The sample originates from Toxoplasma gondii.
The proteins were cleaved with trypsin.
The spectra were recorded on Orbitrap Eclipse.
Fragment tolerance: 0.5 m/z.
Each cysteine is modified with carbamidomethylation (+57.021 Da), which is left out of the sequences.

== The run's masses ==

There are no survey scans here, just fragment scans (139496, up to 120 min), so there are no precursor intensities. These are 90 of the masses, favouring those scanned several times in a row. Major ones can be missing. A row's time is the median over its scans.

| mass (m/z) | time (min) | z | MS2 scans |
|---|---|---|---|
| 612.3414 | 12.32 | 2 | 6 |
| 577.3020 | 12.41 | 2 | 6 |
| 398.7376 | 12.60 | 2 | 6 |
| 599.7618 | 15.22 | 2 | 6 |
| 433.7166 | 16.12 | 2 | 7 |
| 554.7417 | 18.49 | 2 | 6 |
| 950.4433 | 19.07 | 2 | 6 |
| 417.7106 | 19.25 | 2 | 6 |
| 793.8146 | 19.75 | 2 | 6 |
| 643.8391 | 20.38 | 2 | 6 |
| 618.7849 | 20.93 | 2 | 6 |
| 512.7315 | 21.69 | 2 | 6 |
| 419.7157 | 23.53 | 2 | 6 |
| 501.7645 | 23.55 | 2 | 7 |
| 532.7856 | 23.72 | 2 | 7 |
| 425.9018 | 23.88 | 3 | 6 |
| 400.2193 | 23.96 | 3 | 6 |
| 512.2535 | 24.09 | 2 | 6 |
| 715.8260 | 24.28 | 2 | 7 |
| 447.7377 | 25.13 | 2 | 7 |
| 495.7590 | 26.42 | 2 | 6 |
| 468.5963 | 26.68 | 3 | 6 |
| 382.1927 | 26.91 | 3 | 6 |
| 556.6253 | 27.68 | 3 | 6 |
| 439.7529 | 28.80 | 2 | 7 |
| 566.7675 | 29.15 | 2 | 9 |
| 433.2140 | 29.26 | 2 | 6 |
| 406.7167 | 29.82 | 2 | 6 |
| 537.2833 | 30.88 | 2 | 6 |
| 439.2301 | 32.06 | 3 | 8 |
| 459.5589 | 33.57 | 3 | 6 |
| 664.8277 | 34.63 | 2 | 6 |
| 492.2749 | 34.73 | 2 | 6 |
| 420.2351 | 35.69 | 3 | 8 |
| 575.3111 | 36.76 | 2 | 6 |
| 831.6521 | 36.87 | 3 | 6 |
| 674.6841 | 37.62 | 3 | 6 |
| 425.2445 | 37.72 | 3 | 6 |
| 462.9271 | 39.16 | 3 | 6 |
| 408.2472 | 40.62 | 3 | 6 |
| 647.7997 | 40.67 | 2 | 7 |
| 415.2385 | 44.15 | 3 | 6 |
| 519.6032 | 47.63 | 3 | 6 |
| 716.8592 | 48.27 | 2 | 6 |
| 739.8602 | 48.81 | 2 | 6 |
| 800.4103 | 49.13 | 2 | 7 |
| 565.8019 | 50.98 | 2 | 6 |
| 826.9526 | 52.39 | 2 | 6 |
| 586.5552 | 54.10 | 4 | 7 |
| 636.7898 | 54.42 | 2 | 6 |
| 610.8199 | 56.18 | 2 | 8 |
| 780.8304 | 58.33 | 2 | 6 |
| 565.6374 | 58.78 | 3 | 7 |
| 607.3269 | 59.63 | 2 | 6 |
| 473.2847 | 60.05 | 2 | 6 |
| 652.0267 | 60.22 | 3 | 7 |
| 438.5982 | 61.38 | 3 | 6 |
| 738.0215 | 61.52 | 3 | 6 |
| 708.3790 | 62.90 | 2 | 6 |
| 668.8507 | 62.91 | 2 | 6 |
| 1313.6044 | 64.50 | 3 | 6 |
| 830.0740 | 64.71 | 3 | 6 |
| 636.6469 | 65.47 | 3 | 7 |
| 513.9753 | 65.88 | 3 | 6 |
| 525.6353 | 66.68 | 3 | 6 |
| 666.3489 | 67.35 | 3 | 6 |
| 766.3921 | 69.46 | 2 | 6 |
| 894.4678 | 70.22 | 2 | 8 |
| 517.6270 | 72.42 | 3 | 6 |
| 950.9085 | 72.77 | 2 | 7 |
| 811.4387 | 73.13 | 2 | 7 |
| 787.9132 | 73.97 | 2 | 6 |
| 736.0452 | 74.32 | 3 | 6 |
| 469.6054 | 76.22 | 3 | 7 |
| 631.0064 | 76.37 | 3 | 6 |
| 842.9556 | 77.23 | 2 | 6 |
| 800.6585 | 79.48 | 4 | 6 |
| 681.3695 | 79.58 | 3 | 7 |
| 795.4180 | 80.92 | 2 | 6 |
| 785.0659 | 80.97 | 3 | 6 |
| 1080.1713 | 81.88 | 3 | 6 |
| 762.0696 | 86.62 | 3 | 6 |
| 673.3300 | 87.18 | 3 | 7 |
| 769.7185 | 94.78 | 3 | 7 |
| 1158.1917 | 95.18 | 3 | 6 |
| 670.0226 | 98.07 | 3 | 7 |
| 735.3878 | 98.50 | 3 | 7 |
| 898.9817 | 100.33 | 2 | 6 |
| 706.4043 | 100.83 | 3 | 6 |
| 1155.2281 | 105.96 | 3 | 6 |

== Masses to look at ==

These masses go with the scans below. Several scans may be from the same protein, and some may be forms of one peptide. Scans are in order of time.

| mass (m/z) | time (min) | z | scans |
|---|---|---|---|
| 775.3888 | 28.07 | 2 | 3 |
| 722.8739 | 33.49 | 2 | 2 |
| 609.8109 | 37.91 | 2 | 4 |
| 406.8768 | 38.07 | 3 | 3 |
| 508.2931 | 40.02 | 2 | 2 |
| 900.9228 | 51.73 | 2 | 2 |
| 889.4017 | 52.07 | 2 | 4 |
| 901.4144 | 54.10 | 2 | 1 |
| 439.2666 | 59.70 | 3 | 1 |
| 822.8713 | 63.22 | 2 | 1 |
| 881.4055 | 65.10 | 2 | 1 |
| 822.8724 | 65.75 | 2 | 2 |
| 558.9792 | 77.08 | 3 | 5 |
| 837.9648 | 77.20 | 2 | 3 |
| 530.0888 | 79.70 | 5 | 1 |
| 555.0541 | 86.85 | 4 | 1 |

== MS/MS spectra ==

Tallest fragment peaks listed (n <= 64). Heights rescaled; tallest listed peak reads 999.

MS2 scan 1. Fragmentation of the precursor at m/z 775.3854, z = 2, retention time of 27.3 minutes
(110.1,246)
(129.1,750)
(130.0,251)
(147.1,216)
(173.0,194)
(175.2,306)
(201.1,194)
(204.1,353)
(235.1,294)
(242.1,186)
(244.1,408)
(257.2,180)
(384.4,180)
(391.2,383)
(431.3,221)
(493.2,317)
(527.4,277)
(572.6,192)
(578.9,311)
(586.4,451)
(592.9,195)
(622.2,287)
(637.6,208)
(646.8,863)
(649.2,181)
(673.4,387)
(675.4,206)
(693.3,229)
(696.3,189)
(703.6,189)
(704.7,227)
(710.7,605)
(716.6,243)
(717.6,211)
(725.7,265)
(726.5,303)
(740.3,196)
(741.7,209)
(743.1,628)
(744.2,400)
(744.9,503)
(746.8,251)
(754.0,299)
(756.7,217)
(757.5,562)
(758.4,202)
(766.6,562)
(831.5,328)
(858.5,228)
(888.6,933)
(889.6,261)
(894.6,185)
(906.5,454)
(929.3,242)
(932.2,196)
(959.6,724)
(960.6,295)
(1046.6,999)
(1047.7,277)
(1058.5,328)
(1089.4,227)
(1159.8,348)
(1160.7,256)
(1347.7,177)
Best match: TAAM[Oxidation]LSAGSASPSGAVR
Posterior probability: 0.99
Close rivals: -
Fragment annotation: [(173.0, "b2"), (175.2, "y1"), (244.1, "b3"), (257.2, "y2-NH3"), (384.4, "y4-H2O"), (391.2, "b4"), (586.4, "y6"), (673.4, "y7"), (766.6, "precursor-H2O++"), (831.5, "y9"), (888.6, "y10"), (889.6, "y10 M+1"), (959.6, "y11"), (960.6, "y11 M+1"), (1046.6, "y12"), (1047.7, "y12 M+1"), (1159.8, "y13"), (1160.7, "y13 M+1"), (1347.7, "a16")]

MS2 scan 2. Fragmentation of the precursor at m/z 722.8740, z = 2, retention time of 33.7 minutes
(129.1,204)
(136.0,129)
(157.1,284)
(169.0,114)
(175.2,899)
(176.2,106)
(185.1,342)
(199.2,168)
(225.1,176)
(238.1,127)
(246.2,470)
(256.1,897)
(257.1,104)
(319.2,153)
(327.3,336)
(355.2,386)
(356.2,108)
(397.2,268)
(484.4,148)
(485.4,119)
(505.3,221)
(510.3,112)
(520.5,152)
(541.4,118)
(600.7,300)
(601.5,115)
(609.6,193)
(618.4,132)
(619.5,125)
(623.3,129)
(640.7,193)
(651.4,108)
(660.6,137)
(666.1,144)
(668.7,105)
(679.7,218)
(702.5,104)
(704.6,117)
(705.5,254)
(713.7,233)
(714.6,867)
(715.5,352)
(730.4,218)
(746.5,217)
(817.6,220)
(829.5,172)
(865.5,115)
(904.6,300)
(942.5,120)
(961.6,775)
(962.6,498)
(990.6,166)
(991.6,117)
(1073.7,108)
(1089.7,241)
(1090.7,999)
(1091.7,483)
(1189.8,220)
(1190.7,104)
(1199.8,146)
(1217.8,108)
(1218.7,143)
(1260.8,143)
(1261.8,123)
Best match: SPAVEGSAQLSVGSR
Posterior probability: 0.99
Close rivals: -
Fragment annotation: [(157.1, "a2 or y1-H2O"), (175.2, "y1"), (185.1, "b2"), (238.1, "b3-H2O"), (256.1, "b3"), (319.2, "y3"), (327.3, "a4"), (355.2, "b4"), (356.2, "b4 M+1"), (484.4, "b5"), (505.3, "y5"), (541.4, "b6"), (618.4, "y6"), (679.7, "y14++"), (746.5, "y7"), (817.6, "y8"), (904.6, "y9"), (961.6, "y10"), (962.6, "y10 M+1"), (1073.7, "y11-NH3"), (1090.7, "y11"), (1091.7, "y11 M+1"), (1189.8, "y12"), (1190.7, "y12 M+1"), (1260.8, "y13"), (1261.8, "y13 M+1")]

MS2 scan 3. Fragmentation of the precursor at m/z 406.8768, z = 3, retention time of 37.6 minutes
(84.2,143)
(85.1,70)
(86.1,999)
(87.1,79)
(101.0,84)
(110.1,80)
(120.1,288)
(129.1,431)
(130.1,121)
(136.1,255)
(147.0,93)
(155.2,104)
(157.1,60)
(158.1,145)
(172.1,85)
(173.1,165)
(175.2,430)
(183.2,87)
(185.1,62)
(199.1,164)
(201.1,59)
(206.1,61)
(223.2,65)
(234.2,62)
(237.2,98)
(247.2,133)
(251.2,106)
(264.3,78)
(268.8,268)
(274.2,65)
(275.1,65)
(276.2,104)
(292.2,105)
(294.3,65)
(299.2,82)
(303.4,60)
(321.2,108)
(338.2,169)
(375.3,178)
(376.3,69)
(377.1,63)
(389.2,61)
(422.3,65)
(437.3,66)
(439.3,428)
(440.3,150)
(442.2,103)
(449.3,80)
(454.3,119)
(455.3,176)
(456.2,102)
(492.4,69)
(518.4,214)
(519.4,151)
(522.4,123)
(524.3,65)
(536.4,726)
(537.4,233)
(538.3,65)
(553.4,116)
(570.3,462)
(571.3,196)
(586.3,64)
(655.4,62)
Best match: KYYDIPTYR
Posterior probability: 0.99
Close rivals: -
Fragment annotation: [(86.1, "immonium L/I"), (136.1, "immonium Y"), (158.1, "y1-NH3"), (175.2, "y1"), (264.3, "a2"), (268.8, "y4++"), (292.2, "b2"), (321.2, "y2-NH3"), (338.2, "y2"), (422.3, "y3-NH3"), (437.3, "b3-H2O"), (439.3, "y3"), (440.3, "y3 M+1"), (455.3, "b3"), (518.4, "y4-H2O"), (536.4, "y4"), (537.4, "y4 M+1"), (570.3, "b4"), (571.3, "b4 M+1")]

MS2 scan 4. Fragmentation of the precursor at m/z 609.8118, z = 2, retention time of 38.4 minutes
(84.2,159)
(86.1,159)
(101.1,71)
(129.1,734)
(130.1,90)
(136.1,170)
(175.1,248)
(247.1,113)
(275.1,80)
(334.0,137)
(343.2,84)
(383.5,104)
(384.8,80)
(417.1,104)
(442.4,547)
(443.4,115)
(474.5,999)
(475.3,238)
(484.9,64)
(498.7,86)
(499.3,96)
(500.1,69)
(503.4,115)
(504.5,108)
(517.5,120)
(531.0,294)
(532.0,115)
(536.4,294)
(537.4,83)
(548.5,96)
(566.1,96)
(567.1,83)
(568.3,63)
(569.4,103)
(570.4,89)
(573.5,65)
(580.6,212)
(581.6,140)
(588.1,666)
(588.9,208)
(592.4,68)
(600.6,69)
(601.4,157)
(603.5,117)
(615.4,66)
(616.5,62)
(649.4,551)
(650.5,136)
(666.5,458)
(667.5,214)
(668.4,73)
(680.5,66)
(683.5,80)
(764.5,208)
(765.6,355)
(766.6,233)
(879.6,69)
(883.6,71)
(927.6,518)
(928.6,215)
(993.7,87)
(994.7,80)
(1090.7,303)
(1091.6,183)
Best match: KYYDIPTYR
Posterior probability: 0.99
Close rivals: -
Fragment annotation: [(86.1, "immonium L/I"), (101.1, "a1"), (136.1, "immonium Y"), (175.1, "y1"), (275.1, "b2-NH3"), (536.4, "y4"), (537.4, "y4 M+1"), (649.4, "y5"), (650.5, "y5 M+1"), (683.5, "b5"), (764.5, "y6"), (927.6, "y7"), (928.6, "y7 M+1"), (1090.7, "y8"), (1091.6, "y8 M+1")]

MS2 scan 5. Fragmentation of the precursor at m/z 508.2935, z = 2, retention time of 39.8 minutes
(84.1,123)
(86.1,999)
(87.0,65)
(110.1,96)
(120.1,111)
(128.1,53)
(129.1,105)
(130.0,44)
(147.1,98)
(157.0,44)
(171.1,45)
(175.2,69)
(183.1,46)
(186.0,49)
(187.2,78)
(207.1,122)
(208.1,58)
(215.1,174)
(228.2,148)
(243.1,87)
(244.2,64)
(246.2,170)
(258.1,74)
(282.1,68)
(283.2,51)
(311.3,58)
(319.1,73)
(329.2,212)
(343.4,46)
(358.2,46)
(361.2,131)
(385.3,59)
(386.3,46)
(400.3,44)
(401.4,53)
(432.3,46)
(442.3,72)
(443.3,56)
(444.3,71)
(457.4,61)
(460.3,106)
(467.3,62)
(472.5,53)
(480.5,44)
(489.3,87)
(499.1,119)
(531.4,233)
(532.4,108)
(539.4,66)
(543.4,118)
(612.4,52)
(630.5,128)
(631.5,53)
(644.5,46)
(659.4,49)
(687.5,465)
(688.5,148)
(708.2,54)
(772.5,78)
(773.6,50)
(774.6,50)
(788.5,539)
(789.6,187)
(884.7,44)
Best match: GGITGVAVDVK
Posterior probability: 0.99
Close rivals: -
Fragment annotation: [(86.1, "immonium L/I"), (129.1, "y1-H2O"), (147.1, "y1"), (228.2, "b3"), (246.2, "y2"), (311.3, "b4-H2O"), (329.2, "b4"), (361.2, "y3"), (460.3, "y4"), (467.3, "b6-H2O"), (531.4, "y5"), (532.4, "y5 M+1"), (612.4, "y6-H2O"), (630.5, "y6"), (631.5, "y6 M+1"), (687.5, "y7"), (688.5, "y7 M+1"), (788.5, "y8"), (789.6, "y8 M+1")]

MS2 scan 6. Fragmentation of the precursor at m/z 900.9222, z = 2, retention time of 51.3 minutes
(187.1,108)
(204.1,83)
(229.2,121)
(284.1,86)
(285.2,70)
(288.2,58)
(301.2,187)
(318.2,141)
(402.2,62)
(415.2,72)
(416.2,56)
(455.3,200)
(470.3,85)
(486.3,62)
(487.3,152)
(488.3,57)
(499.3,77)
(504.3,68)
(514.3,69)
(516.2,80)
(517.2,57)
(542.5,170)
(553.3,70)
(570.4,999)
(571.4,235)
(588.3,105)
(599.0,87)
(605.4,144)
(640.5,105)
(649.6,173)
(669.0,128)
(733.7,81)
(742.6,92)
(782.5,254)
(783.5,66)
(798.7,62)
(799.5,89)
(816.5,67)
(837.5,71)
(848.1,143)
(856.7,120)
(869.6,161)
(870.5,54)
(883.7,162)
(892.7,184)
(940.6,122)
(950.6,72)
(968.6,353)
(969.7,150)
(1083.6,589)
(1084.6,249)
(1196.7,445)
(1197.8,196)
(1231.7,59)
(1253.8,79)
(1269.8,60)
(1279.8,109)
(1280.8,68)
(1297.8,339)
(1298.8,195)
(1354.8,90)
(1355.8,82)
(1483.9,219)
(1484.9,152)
Best match: RQGIDPDSVDLTGENNA
Posterior probability: 0.99
Close rivals: -
Fragment annotation: [(187.1, "y2-NH3"), (204.1, "y2"), (301.2, "y3-NH3"), (318.2, "y3"), (455.3, "b4"), (486.3, "y5-H2O"), (487.3, "y5-NH3"), (488.3, "y5-NH3 M+1"), (504.3, "y5"), (542.5, "a5 or b10++"), (553.3, "b5-NH3"), (570.4, "b5"), (571.4, "b5 M+1"), (588.3, "y6-NH3"), (599.0, "b11++"), (605.4, "y6"), (649.6, "b12++ or b6-H2O"), (742.6, "b14++"), (782.5, "b7"), (783.5, "b7 M+1"), (799.5, "b15++"), (816.5, "y8-NH3"), (856.7, "b16++"), (869.6, "b8"), (870.5, "b8 M+1"), (940.6, "a9"), (950.6, "b9-H2O"), (968.6, "b9"), (969.7, "b9 M+1"), (1083.6, "b10"), (1084.6, "b10 M+1"), (1196.7, "b11"), (1197.8, "b11 M+1"), (1231.7, "y12"), (1269.8, "a12"), (1279.8, "b12-H2O"), (1297.8, "b12"), (1298.8, "b12 M+1"), (1354.8, "b13"), (1355.8, "b13 M+1"), (1483.9, "b14"), (1484.9, "b14 M+1")]

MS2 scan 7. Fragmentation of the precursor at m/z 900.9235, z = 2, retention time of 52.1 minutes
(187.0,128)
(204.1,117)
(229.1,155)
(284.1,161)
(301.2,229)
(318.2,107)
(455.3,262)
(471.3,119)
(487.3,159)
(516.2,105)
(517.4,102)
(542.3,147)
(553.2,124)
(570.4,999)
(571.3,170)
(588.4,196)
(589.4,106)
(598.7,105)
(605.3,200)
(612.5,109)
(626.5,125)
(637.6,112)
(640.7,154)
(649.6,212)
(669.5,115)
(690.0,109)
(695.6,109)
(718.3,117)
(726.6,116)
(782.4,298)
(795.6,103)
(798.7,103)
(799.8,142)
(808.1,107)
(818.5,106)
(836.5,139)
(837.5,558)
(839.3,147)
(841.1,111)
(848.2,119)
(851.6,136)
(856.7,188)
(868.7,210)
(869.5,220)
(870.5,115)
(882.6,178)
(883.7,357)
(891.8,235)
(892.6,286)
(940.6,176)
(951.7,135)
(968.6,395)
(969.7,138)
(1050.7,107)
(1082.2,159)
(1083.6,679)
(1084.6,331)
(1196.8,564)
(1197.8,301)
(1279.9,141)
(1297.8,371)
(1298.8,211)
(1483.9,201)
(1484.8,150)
Same precursor as scan 6. Shared peaks include scan 6's b10, b11, b12, b14, b16++, y2, y3 and y6.
Best match: RQGIDPDSVDLTGENNA
Posterior probability: 0.99
Close rivals: -
Fragment annotation: [(204.1, "y2"), (301.2, "y3-NH3"), (318.2, "y3"), (455.3, "b4"), (487.3, "y5-NH3"), (542.3, "a5 or b10++"), (553.2, "b5-NH3"), (570.4, "b5"), (571.3, "b5 M+1"), (588.4, "y6-NH3"), (605.3, "y6"), (649.6, "b6-H2O or b12++"), (718.3, "y7"), (782.4, "b7"), (851.6, "b8-H2O"), (856.7, "b16++"), (869.5, "b8"), (870.5, "b8 M+1"), (891.8, "precursor-H2O++"), (968.6, "b9"), (969.7, "b9 M+1"), (1083.6, "b10"), (1084.6, "b10 M+1"), (1196.8, "b11"), (1197.8, "b11 M+1"), (1279.9, "b12-H2O"), (1297.8, "b12"), (1298.8, "b12 M+1"), (1483.9, "b14"), (1484.8, "b14 M+1")]

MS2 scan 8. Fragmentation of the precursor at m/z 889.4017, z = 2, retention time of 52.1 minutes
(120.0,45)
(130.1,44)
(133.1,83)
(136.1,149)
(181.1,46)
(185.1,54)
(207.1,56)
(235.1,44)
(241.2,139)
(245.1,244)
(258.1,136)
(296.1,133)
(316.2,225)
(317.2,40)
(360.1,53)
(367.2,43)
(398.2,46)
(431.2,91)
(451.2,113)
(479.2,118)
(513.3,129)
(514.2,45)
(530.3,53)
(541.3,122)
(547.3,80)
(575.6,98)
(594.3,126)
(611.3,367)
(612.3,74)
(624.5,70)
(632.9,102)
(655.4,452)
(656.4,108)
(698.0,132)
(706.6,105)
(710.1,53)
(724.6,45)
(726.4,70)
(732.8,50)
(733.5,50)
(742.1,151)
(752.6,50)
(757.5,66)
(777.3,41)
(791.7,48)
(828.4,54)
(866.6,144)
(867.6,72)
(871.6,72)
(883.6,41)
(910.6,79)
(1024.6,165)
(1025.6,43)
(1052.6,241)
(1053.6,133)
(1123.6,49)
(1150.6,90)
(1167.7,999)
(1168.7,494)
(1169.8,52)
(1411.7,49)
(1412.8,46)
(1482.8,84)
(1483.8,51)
Best match: TRPSVNPNWDPM[Oxidation]AYN
Posterior probability: 0.99
Close rivals: -
Fragment annotation: [(133.1, "y1"), (136.1, "immonium Y"), (241.2, "b2-NH3"), (258.1, "b2"), (296.1, "y2"), (367.2, "y3"), (513.3, "a5"), (514.2, "y4"), (541.3, "b5"), (594.3, "y5-NH3"), (611.3, "y5"), (612.3, "y5 M+1"), (632.9, "b11++"), (655.4, "b6"), (656.4, "b6 M+1"), (706.6, "b12++"), (726.4, "y6"), (742.1, "b13++"), (752.6, "b7"), (866.6, "b8"), (867.6, "b8 M+1"), (1024.6, "a9"), (1052.6, "b9"), (1053.6, "b9 M+1"), (1123.6, "y9"), (1150.6, "b10-NH3"), (1167.7, "b10"), (1168.7, "b10 M+1"), (1411.7, "b12"), (1412.8, "b12 M+1"), (1482.8, "b13"), (1483.8, "b13 M+1")]

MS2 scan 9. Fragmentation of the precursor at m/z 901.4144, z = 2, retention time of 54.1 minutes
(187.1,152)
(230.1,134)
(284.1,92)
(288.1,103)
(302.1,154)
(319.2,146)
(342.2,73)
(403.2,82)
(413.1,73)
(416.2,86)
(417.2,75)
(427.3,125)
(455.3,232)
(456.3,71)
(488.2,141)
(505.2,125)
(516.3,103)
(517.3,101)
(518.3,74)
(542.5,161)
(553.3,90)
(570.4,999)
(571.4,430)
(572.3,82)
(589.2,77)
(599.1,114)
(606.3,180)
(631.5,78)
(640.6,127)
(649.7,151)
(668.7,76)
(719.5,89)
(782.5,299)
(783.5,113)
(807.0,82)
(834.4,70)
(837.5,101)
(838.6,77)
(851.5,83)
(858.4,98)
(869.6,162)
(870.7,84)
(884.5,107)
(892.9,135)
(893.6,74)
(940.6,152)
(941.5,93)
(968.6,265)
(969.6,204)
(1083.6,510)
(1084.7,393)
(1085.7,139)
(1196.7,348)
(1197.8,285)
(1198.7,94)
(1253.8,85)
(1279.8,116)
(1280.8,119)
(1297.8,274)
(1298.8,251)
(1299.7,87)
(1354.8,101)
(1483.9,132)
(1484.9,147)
Against scan 7, this peptide measures about 0.98 Da heavier. Shared peaks include scan 7's b5, b7, b8, b9, b10, b11, b12 and b14.
Best match: RQGIDPDSVDLTGENN[Deamidated]A
Posterior probability: 0.75
Close rivals: RQGIDPDSVDLTGEN[Deamidated]NA, 0.20
Fragment annotation, assuming the first: [(187.1, "y2-H2O"), (302.1, "y3-NH3"), (319.2, "y3"), (342.2, "b3"), (427.3, "a4"), (455.3, "b4"), (456.3, "b4 M+1"), (488.2, "y5-NH3"), (505.2, "y5"), (542.5, "a5 or b10++"), (553.3, "b5-NH3"), (570.4, "b5"), (571.4, "b5 M+1"), (589.2, "y6-NH3"), (599.1, "b11++"), (606.3, "y6"), (719.5, "y7"), (782.5, "b7"), (783.5, "b7 M+1"), (834.4, "y8"), (851.5, "b8-H2O"), (869.6, "b8"), (870.7, "b8 M+1"), (940.6, "a9"), (968.6, "b9"), (969.6, "b9 M+1"), (1083.6, "b10"), (1084.7, "b10 M+1"), (1196.7, "b11"), (1197.8, "b11 M+1"), (1279.8, "b12-H2O"), (1297.8, "b12"), (1298.8, "b12 M+1"), (1354.8, "b13"), (1483.9, "b14"), (1484.9, "b14 M+1")]

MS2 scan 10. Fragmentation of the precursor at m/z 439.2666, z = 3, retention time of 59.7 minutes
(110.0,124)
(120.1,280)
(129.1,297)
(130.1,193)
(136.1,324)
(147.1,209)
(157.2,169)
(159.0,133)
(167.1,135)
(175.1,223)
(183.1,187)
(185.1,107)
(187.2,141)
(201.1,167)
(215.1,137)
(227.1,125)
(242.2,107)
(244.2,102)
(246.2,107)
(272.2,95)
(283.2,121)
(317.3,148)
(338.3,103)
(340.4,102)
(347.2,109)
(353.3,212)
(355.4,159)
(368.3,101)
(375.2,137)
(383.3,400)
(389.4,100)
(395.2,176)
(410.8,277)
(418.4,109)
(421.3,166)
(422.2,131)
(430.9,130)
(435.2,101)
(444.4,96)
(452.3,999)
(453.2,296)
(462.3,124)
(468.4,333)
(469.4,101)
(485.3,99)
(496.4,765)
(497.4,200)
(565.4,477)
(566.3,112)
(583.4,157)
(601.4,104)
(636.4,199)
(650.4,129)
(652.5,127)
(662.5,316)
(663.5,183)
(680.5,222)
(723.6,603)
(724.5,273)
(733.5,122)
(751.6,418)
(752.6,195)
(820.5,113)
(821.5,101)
Best match: RLLIPSALGYGR
Posterior probability: 0.99
Close rivals: -
Fragment annotation: [(136.1, "immonium Y"), (157.2, "y1-H2O"), (175.1, "y1"), (215.1, "y2-NH3"), (355.4, "a3"), (383.3, "b3"), (395.2, "y3"), (410.8, "y8++"), (435.2, "y4-NH3"), (452.3, "y4"), (453.2, "y4 M+1"), (468.4, "a4"), (496.4, "b4"), (497.4, "b4 M+1"), (565.4, "y5"), (566.3, "y5 M+1"), (636.4, "y6"), (662.5, "b6-H2O"), (680.5, "b6"), (723.6, "y7"), (724.5, "y7 M+1"), (751.6, "b7"), (752.6, "b7 M+1"), (820.5, "y8")]

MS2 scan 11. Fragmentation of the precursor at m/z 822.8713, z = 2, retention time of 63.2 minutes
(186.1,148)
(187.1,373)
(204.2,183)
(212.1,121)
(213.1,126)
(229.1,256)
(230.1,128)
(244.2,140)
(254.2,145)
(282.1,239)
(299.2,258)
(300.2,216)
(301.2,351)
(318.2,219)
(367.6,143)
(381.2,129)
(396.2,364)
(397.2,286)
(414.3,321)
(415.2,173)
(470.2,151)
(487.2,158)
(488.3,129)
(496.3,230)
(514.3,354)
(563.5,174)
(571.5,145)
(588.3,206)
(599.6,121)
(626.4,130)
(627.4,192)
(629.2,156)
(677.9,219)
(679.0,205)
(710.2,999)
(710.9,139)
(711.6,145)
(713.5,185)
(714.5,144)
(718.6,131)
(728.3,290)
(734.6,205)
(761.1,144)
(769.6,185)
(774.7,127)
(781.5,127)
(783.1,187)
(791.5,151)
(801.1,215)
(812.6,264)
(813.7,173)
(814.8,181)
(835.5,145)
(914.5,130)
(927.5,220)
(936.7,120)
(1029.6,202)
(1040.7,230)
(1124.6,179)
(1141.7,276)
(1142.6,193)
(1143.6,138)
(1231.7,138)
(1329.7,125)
Compared with scan 6, the neutral mass is about 156.10 Da lighter. Recurring here: that scan's y2, y3 and y12. Moved by the same mass: scan 6's b4 to 299.2 (b3 here), b5 to 414.3 (b4 here), b7 to 626.4 (b6 here), b8 to 713.5 (b7 here), b9 to 812.6 (b8 here).
Best match: QGIDPDSVDLTGENNA
Posterior probability: 0.99
Close rivals: -
Fragment annotation: [(186.1, "b2"), (204.2, "y2"), (282.1, "b3-NH3"), (299.2, "b3"), (301.2, "y3-NH3"), (318.2, "y3"), (396.2, "b4-H2O"), (414.3, "b4"), (487.2, "y5-NH3"), (588.3, "y6-NH3"), (626.4, "b6"), (713.5, "b7"), (718.6, "y7"), (812.6, "b8"), (813.7, "b8 M+1"), (927.5, "b9"), (1040.7, "b10"), (1124.6, "b11-NH3"), (1141.7, "b11"), (1142.6, "b11 M+1"), (1231.7, "y12"), (1329.7, "y13-NH3")]

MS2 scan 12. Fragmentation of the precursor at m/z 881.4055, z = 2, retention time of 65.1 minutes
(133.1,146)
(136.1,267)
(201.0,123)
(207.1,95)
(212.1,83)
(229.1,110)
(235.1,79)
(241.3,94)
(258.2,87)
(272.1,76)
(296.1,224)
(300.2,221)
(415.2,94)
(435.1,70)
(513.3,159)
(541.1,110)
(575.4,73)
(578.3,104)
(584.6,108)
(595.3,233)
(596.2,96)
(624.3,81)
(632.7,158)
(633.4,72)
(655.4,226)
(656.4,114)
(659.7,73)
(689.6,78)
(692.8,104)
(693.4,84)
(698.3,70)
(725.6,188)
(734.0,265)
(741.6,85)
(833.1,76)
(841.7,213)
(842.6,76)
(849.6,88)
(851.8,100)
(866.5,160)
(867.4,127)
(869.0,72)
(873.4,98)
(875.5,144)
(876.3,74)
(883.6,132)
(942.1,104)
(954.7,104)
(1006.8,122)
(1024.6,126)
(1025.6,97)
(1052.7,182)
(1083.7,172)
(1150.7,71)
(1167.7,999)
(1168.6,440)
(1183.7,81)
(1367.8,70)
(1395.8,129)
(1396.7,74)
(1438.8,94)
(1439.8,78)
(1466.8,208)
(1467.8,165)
Compared with scan 8, this peptide measures about 15.99 Da lighter. Shared peaks include that scan's b2, b6, b8, b9, b10, y1 and y2. Shifted by that mass, divided by the ion's charge: scan 8's b12 to 1395.8, b12++ to 698.3, b13 to 1466.8, b13++ to 734.0, y5 to 595.3.
Best match: TRPSVNPNWDPMAYN
Posterior probability: 0.99
Close rivals: -
Fragment annotation: [(133.1, "y1"), (136.1, "immonium Y"), (241.3, "b2-NH3"), (258.2, "b2"), (296.1, "y2"), (513.3, "a5"), (575.4, "b10-H2O++"), (578.3, "y5-NH3"), (595.3, "y5"), (596.2, "y5 M+1"), (655.4, "b6"), (656.4, "b6 M+1"), (698.3, "b12++"), (734.0, "b13++"), (866.5, "b8"), (1024.6, "a9"), (1052.7, "b9"), (1150.7, "b10-NH3"), (1167.7, "b10"), (1168.6, "b10 M+1"), (1367.8, "a12"), (1395.8, "b12"), (1396.7, "b12 M+1"), (1438.8, "a13"), (1466.8, "b13"), (1467.8, "b13 M+1")]

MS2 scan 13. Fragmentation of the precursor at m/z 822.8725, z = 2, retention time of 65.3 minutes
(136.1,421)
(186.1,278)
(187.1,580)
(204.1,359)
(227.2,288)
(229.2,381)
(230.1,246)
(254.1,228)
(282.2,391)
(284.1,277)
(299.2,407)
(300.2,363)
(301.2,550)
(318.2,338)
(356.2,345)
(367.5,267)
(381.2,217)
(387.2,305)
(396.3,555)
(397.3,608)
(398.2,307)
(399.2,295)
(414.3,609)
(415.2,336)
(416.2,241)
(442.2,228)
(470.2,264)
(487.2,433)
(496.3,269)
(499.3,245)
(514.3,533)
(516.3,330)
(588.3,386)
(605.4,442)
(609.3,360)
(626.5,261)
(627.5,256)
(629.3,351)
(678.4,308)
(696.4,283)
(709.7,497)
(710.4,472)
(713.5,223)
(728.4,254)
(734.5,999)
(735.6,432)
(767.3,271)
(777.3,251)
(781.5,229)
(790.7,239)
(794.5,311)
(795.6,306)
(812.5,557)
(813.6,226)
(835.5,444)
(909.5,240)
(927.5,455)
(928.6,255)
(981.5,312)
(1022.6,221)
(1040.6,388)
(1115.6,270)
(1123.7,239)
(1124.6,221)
Same precursor as scan 11, but 2 min later. Recurring here: scan 11's b4, b6, b7, b8, b9, b10, y2 and y3.
Best match: QGIDPDSVDLTGENNA
Posterior probability: 0.99
Close rivals: -
Fragment annotation: [(186.1, "b2"), (204.1, "y2"), (282.2, "b3-NH3"), (299.2, "b3"), (318.2, "y3"), (396.3, "b4-H2O"), (397.3, "b4-NH3"), (414.3, "b4"), (605.4, "y6"), (609.3, "b6-NH3"), (626.5, "b6"), (696.4, "b7-NH3"), (713.5, "b7"), (812.5, "b8"), (813.6, "b8 M+1"), (909.5, "b9-H2O"), (927.5, "b9"), (928.6, "b9 M+1"), (1022.6, "b10-H2O"), (1040.6, "b10"), (1123.7, "b11-H2O")]

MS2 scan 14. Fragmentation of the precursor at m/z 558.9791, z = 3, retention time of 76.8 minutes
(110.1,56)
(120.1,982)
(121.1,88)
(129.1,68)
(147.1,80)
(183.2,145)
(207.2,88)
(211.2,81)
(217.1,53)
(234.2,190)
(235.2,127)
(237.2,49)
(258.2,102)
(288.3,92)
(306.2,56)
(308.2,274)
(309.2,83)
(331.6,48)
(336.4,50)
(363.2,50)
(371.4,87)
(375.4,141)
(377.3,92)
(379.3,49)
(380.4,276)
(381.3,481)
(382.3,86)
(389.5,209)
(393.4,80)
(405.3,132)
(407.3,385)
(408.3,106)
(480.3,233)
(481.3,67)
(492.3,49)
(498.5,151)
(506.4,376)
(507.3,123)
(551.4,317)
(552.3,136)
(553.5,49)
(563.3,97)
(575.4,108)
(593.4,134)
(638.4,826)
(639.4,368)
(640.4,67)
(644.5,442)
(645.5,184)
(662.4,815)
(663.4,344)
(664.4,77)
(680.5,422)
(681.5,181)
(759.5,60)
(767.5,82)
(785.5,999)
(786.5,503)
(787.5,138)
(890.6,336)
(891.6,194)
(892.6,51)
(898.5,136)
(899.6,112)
Best match: AVHVVSSPLFSAVFSK
Posterior probability: 0.99
Close rivals: -
Fragment annotation: [(110.1, "immonium H"), (120.1, "immonium F"), (129.1, "y1-H2O"), (147.1, "y1"), (217.1, "y2-NH3"), (234.2, "y2"), (308.2, "b3"), (363.2, "y3-H2O"), (379.3, "a4"), (380.4, "b8-H2O++"), (381.3, "y3"), (382.3, "y3 M+1"), (389.5, "b8++"), (393.4, "y7++"), (407.3, "b4"), (408.3, "b4 M+1"), (480.3, "y4"), (481.3, "y4 M+1"), (498.5, "y9++"), (506.4, "b5"), (507.3, "b5 M+1"), (551.4, "y5"), (552.3, "y5 M+1"), (575.4, "b6-H2O"), (593.4, "b6"), (638.4, "y6"), (639.4, "y6 M+1"), (662.4, "b7-H2O"), (663.4, "b7-H2O M+1"), (680.5, "b7"), (681.5, "b7 M+1"), (759.5, "b8-H2O"), (767.5, "y7-H2O"), (785.5, "y7"), (786.5, "y7 M+1"), (890.6, "b9"), (891.6, "b9 M+1"), (898.5, "y8")]

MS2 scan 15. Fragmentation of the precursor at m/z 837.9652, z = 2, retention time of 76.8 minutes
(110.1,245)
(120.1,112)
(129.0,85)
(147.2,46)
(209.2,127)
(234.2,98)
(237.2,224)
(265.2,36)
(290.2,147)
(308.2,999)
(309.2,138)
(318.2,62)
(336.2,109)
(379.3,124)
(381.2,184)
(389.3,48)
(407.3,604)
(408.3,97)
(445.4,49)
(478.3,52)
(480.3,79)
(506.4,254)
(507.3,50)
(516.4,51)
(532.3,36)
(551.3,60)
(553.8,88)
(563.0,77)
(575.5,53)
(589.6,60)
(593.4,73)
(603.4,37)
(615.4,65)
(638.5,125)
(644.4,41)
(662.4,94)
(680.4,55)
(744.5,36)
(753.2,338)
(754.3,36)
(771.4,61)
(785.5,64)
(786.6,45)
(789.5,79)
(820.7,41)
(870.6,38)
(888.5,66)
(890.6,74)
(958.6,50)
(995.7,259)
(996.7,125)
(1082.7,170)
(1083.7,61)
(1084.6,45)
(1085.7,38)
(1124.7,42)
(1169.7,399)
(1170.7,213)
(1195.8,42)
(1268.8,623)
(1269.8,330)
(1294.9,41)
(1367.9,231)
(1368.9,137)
The same neutral mass as scan 14, in a different charge state and at about the same time. Recurring here: that scan's b9, y1, y2, y3, y4, y5, y6 and y7.
Best match: AVHVVSSPLFSAVFSK
Posterior probability: 0.99
Close rivals: -
Fragment annotation: [(110.1, "immonium H"), (120.1, "immonium F"), (147.2, "y1"), (234.2, "y2"), (290.2, "b3-H2O"), (308.2, "b3"), (379.3, "a4"), (381.2, "y3"), (389.3, "b4-H2O"), (407.3, "b4"), (408.3, "b4 M+1"), (478.3, "a5"), (480.3, "y4"), (506.4, "b5"), (507.3, "b5 M+1"), (551.3, "y5"), (553.8, "b11-H2O++"), (575.5, "b6-H2O"), (593.4, "b6"), (638.5, "y6"), (662.4, "b7-H2O"), (680.4, "b7"), (753.2, "y14++"), (785.5, "y7"), (890.6, "b9"), (995.7, "y9"), (996.7, "y9 M+1"), (1082.7, "y10"), (1083.7, "y10 M+1"), (1124.7, "b11"), (1169.7, "y11"), (1170.7, "y11 M+1"), (1195.8, "b12"), (1268.8, "y12"), (1269.8, "y12 M+1"), (1294.9, "b13"), (1367.9, "y13"), (1368.9, "y13 M+1")]

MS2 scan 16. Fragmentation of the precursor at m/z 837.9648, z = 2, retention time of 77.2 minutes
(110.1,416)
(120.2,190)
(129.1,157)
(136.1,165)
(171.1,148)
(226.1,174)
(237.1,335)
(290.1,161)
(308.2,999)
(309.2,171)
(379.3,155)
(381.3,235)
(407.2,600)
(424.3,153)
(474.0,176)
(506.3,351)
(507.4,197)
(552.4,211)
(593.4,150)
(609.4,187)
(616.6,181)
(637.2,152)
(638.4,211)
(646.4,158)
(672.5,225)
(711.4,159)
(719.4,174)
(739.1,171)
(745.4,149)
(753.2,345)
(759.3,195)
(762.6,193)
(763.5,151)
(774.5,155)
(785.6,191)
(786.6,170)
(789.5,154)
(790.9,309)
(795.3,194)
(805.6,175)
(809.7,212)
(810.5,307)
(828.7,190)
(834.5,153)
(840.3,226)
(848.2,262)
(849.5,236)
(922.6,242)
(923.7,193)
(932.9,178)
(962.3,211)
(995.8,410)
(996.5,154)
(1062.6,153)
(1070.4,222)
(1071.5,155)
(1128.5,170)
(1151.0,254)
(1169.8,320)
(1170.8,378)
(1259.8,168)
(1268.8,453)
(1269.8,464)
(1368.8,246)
Same neutral mass as scan 14, at another charge and at about the same time. The peaks in common include that scan's b3, b4, b5, b6, y3, y6 and y7.
Best match: AVHVVSSPLFSAVFSK
Posterior probability: 0.99
Close rivals: -
Fragment annotation: [(110.1, "immonium H"), (120.2, "immonium F"), (129.1, "y1-H2O"), (171.1, "b2"), (290.1, "b3-H2O"), (308.2, "b3"), (379.3, "a4"), (381.3, "y3"), (407.2, "b4"), (506.3, "b5"), (593.4, "b6"), (638.4, "y6"), (753.2, "y14++"), (785.6, "y7"), (995.8, "y9"), (1169.8, "y11"), (1268.8, "y12")]

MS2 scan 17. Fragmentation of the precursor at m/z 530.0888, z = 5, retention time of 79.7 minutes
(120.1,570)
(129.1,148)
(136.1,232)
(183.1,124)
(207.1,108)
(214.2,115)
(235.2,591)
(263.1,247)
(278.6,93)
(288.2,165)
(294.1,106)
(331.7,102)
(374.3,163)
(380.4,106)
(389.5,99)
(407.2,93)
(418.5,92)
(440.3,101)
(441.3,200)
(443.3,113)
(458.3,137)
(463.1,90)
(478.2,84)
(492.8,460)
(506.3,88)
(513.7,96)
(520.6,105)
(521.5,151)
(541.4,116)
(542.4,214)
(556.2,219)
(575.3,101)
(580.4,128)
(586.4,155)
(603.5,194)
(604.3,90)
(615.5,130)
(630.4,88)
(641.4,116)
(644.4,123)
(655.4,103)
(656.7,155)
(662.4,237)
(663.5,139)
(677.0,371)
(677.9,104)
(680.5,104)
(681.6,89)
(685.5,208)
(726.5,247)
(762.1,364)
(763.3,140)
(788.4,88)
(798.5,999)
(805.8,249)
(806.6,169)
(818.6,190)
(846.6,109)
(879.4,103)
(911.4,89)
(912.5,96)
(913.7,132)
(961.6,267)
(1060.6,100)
Compared with scan 15, this peptide measures about 971.49 Da heavier. Shared peaks include scan 15's b4, b5 and b7.
Best match: AVHVVSSPLFSAVFSKLEGDKTAEK
Posterior probability: 0.98
Close rivals: -
Fragment annotation: [(120.1, "immonium F"), (129.1, "y1-H2O"), (407.2, "b4"), (506.3, "b5"), (575.3, "b6-H2O"), (603.5, "y11++"), (662.4, "b7-H2O"), (677.0, "y12++"), (680.5, "b7"), (726.5, "y13++"), (762.1, "y14++"), (805.8, "y15++")]

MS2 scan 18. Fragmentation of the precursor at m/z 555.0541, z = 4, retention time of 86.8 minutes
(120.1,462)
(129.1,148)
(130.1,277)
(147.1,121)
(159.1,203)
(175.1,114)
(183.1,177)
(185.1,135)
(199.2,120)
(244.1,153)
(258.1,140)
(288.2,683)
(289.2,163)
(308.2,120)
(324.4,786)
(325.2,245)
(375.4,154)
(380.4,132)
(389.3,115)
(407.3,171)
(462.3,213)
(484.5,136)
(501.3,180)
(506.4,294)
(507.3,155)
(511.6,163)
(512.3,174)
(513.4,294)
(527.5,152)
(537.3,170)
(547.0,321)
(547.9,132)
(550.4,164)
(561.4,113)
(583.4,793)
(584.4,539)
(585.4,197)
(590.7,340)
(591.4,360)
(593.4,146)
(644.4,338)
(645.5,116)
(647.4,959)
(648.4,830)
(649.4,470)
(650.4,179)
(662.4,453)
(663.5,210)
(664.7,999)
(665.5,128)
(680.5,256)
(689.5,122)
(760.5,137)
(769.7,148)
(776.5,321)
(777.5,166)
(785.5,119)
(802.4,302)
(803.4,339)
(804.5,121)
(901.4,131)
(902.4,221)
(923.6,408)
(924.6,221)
Relative to scan 17, the neutral mass is about 429.22 Da lighter. Shared peaks include scan 17's b4, b5 and b7. Moved by the same mass, divided by the ion's charge: scan 17's y12++ to 462.3 (y8++ here).
Best match: AVHVVSSPLFSAVFSKLEGDK
Posterior probability: 0.99
Close rivals: -
Fragment annotation: [(120.1, "immonium F"), (129.1, "y1-H2O"), (147.1, "y1"), (308.2, "b3"), (407.3, "b4"), (462.3, "y8++"), (506.4, "b5"), (561.4, "y5"), (590.7, "y11++ or b17+++"), (593.4, "b6"), (662.4, "b7-H2O"), (663.5, "b7-H2O M+1"), (664.7, "y12++"), (680.5, "b7"), (689.5, "y6"), (769.7, "y14++"), (776.5, "y7"), (923.6, "y8"), (924.6, "y8 M+1")]

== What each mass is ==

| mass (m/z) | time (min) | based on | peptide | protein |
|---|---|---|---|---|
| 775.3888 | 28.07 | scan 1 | TAAM[Oxidation]LSAGSASPSGAVR | Threonylcarbamoyl-AMP synthase (A0A125YUK2) |
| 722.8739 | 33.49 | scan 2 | SPAVEGSAQLSVGSR | peptidylprolyl isomerase (S8F5H8) |
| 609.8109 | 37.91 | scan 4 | KYYDIPTYR | Transmembrane protein (A0A125YIA2) |
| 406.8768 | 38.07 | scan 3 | KYYDIPTYR | Transmembrane protein (A0A125YIA2) |
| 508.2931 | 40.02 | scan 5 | GGITGVAVDVK | Myosin H (A0A125YQD4) |
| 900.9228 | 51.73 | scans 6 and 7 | RQGIDPDSVDLTGENNA | Transmembrane protein (A0A125YIA2) |
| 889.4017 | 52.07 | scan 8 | TRPSVNPNWDPM[Oxidation]AYN | Myosin H (A0A125YQD4) |
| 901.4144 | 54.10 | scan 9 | RQGIDPDSVDLTGENN[Deamidated]A (site uncertain) | Transmembrane protein (A0A125YIA2) |
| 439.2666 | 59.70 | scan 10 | RLLIPSALGYGR | peptidylprolyl isomerase (S8F5H8) |
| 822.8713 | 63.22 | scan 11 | QGIDPDSVDLTGENNA | Transmembrane protein (A0A125YIA2) |
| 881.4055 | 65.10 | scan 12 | TRPSVNPNWDPMAYN | Myosin H (A0A125YQD4) |
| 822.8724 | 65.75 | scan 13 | QGIDPDSVDLTGENNA | Transmembrane protein (A0A125YIA2) |
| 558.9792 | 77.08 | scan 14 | AVHVVSSPLFSAVFSK | Myosin H (A0A125YQD4) |
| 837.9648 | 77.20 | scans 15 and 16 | AVHVVSSPLFSAVFSK | Myosin H (A0A125YQD4) |
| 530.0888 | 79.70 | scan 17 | AVHVVSSPLFSAVFSKLEGDKTAEK | Myosin H (A0A125YQD4) |
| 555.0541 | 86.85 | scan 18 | AVHVVSSPLFSAVFSKLEGDK | Myosin H (A0A125YQD4) |

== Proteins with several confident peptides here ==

- Scans 2 and 10: 2 peptides of peptidylprolyl isomerase (TGME49_285850, S8F5H8). These scans cover residues 301-315 and 394-405 of its 428 residues.
- Scans 3, 4, 6, 7, 9, 11 and 13: 3 peptides of Transmembrane protein (TGME49_263630, A0A125YIA2). These scans cover residues 94-102 and 120-136 of its 136 residues.
- Scans 5, 8, 12, 14, 15, 16, 17 and 18: 5 peptides of Myosin H (TGME49_243250, A0A125YQD4). These scans cover residues 1406-1416, 1462-1486 and 1499-1513 of its 1513 residues.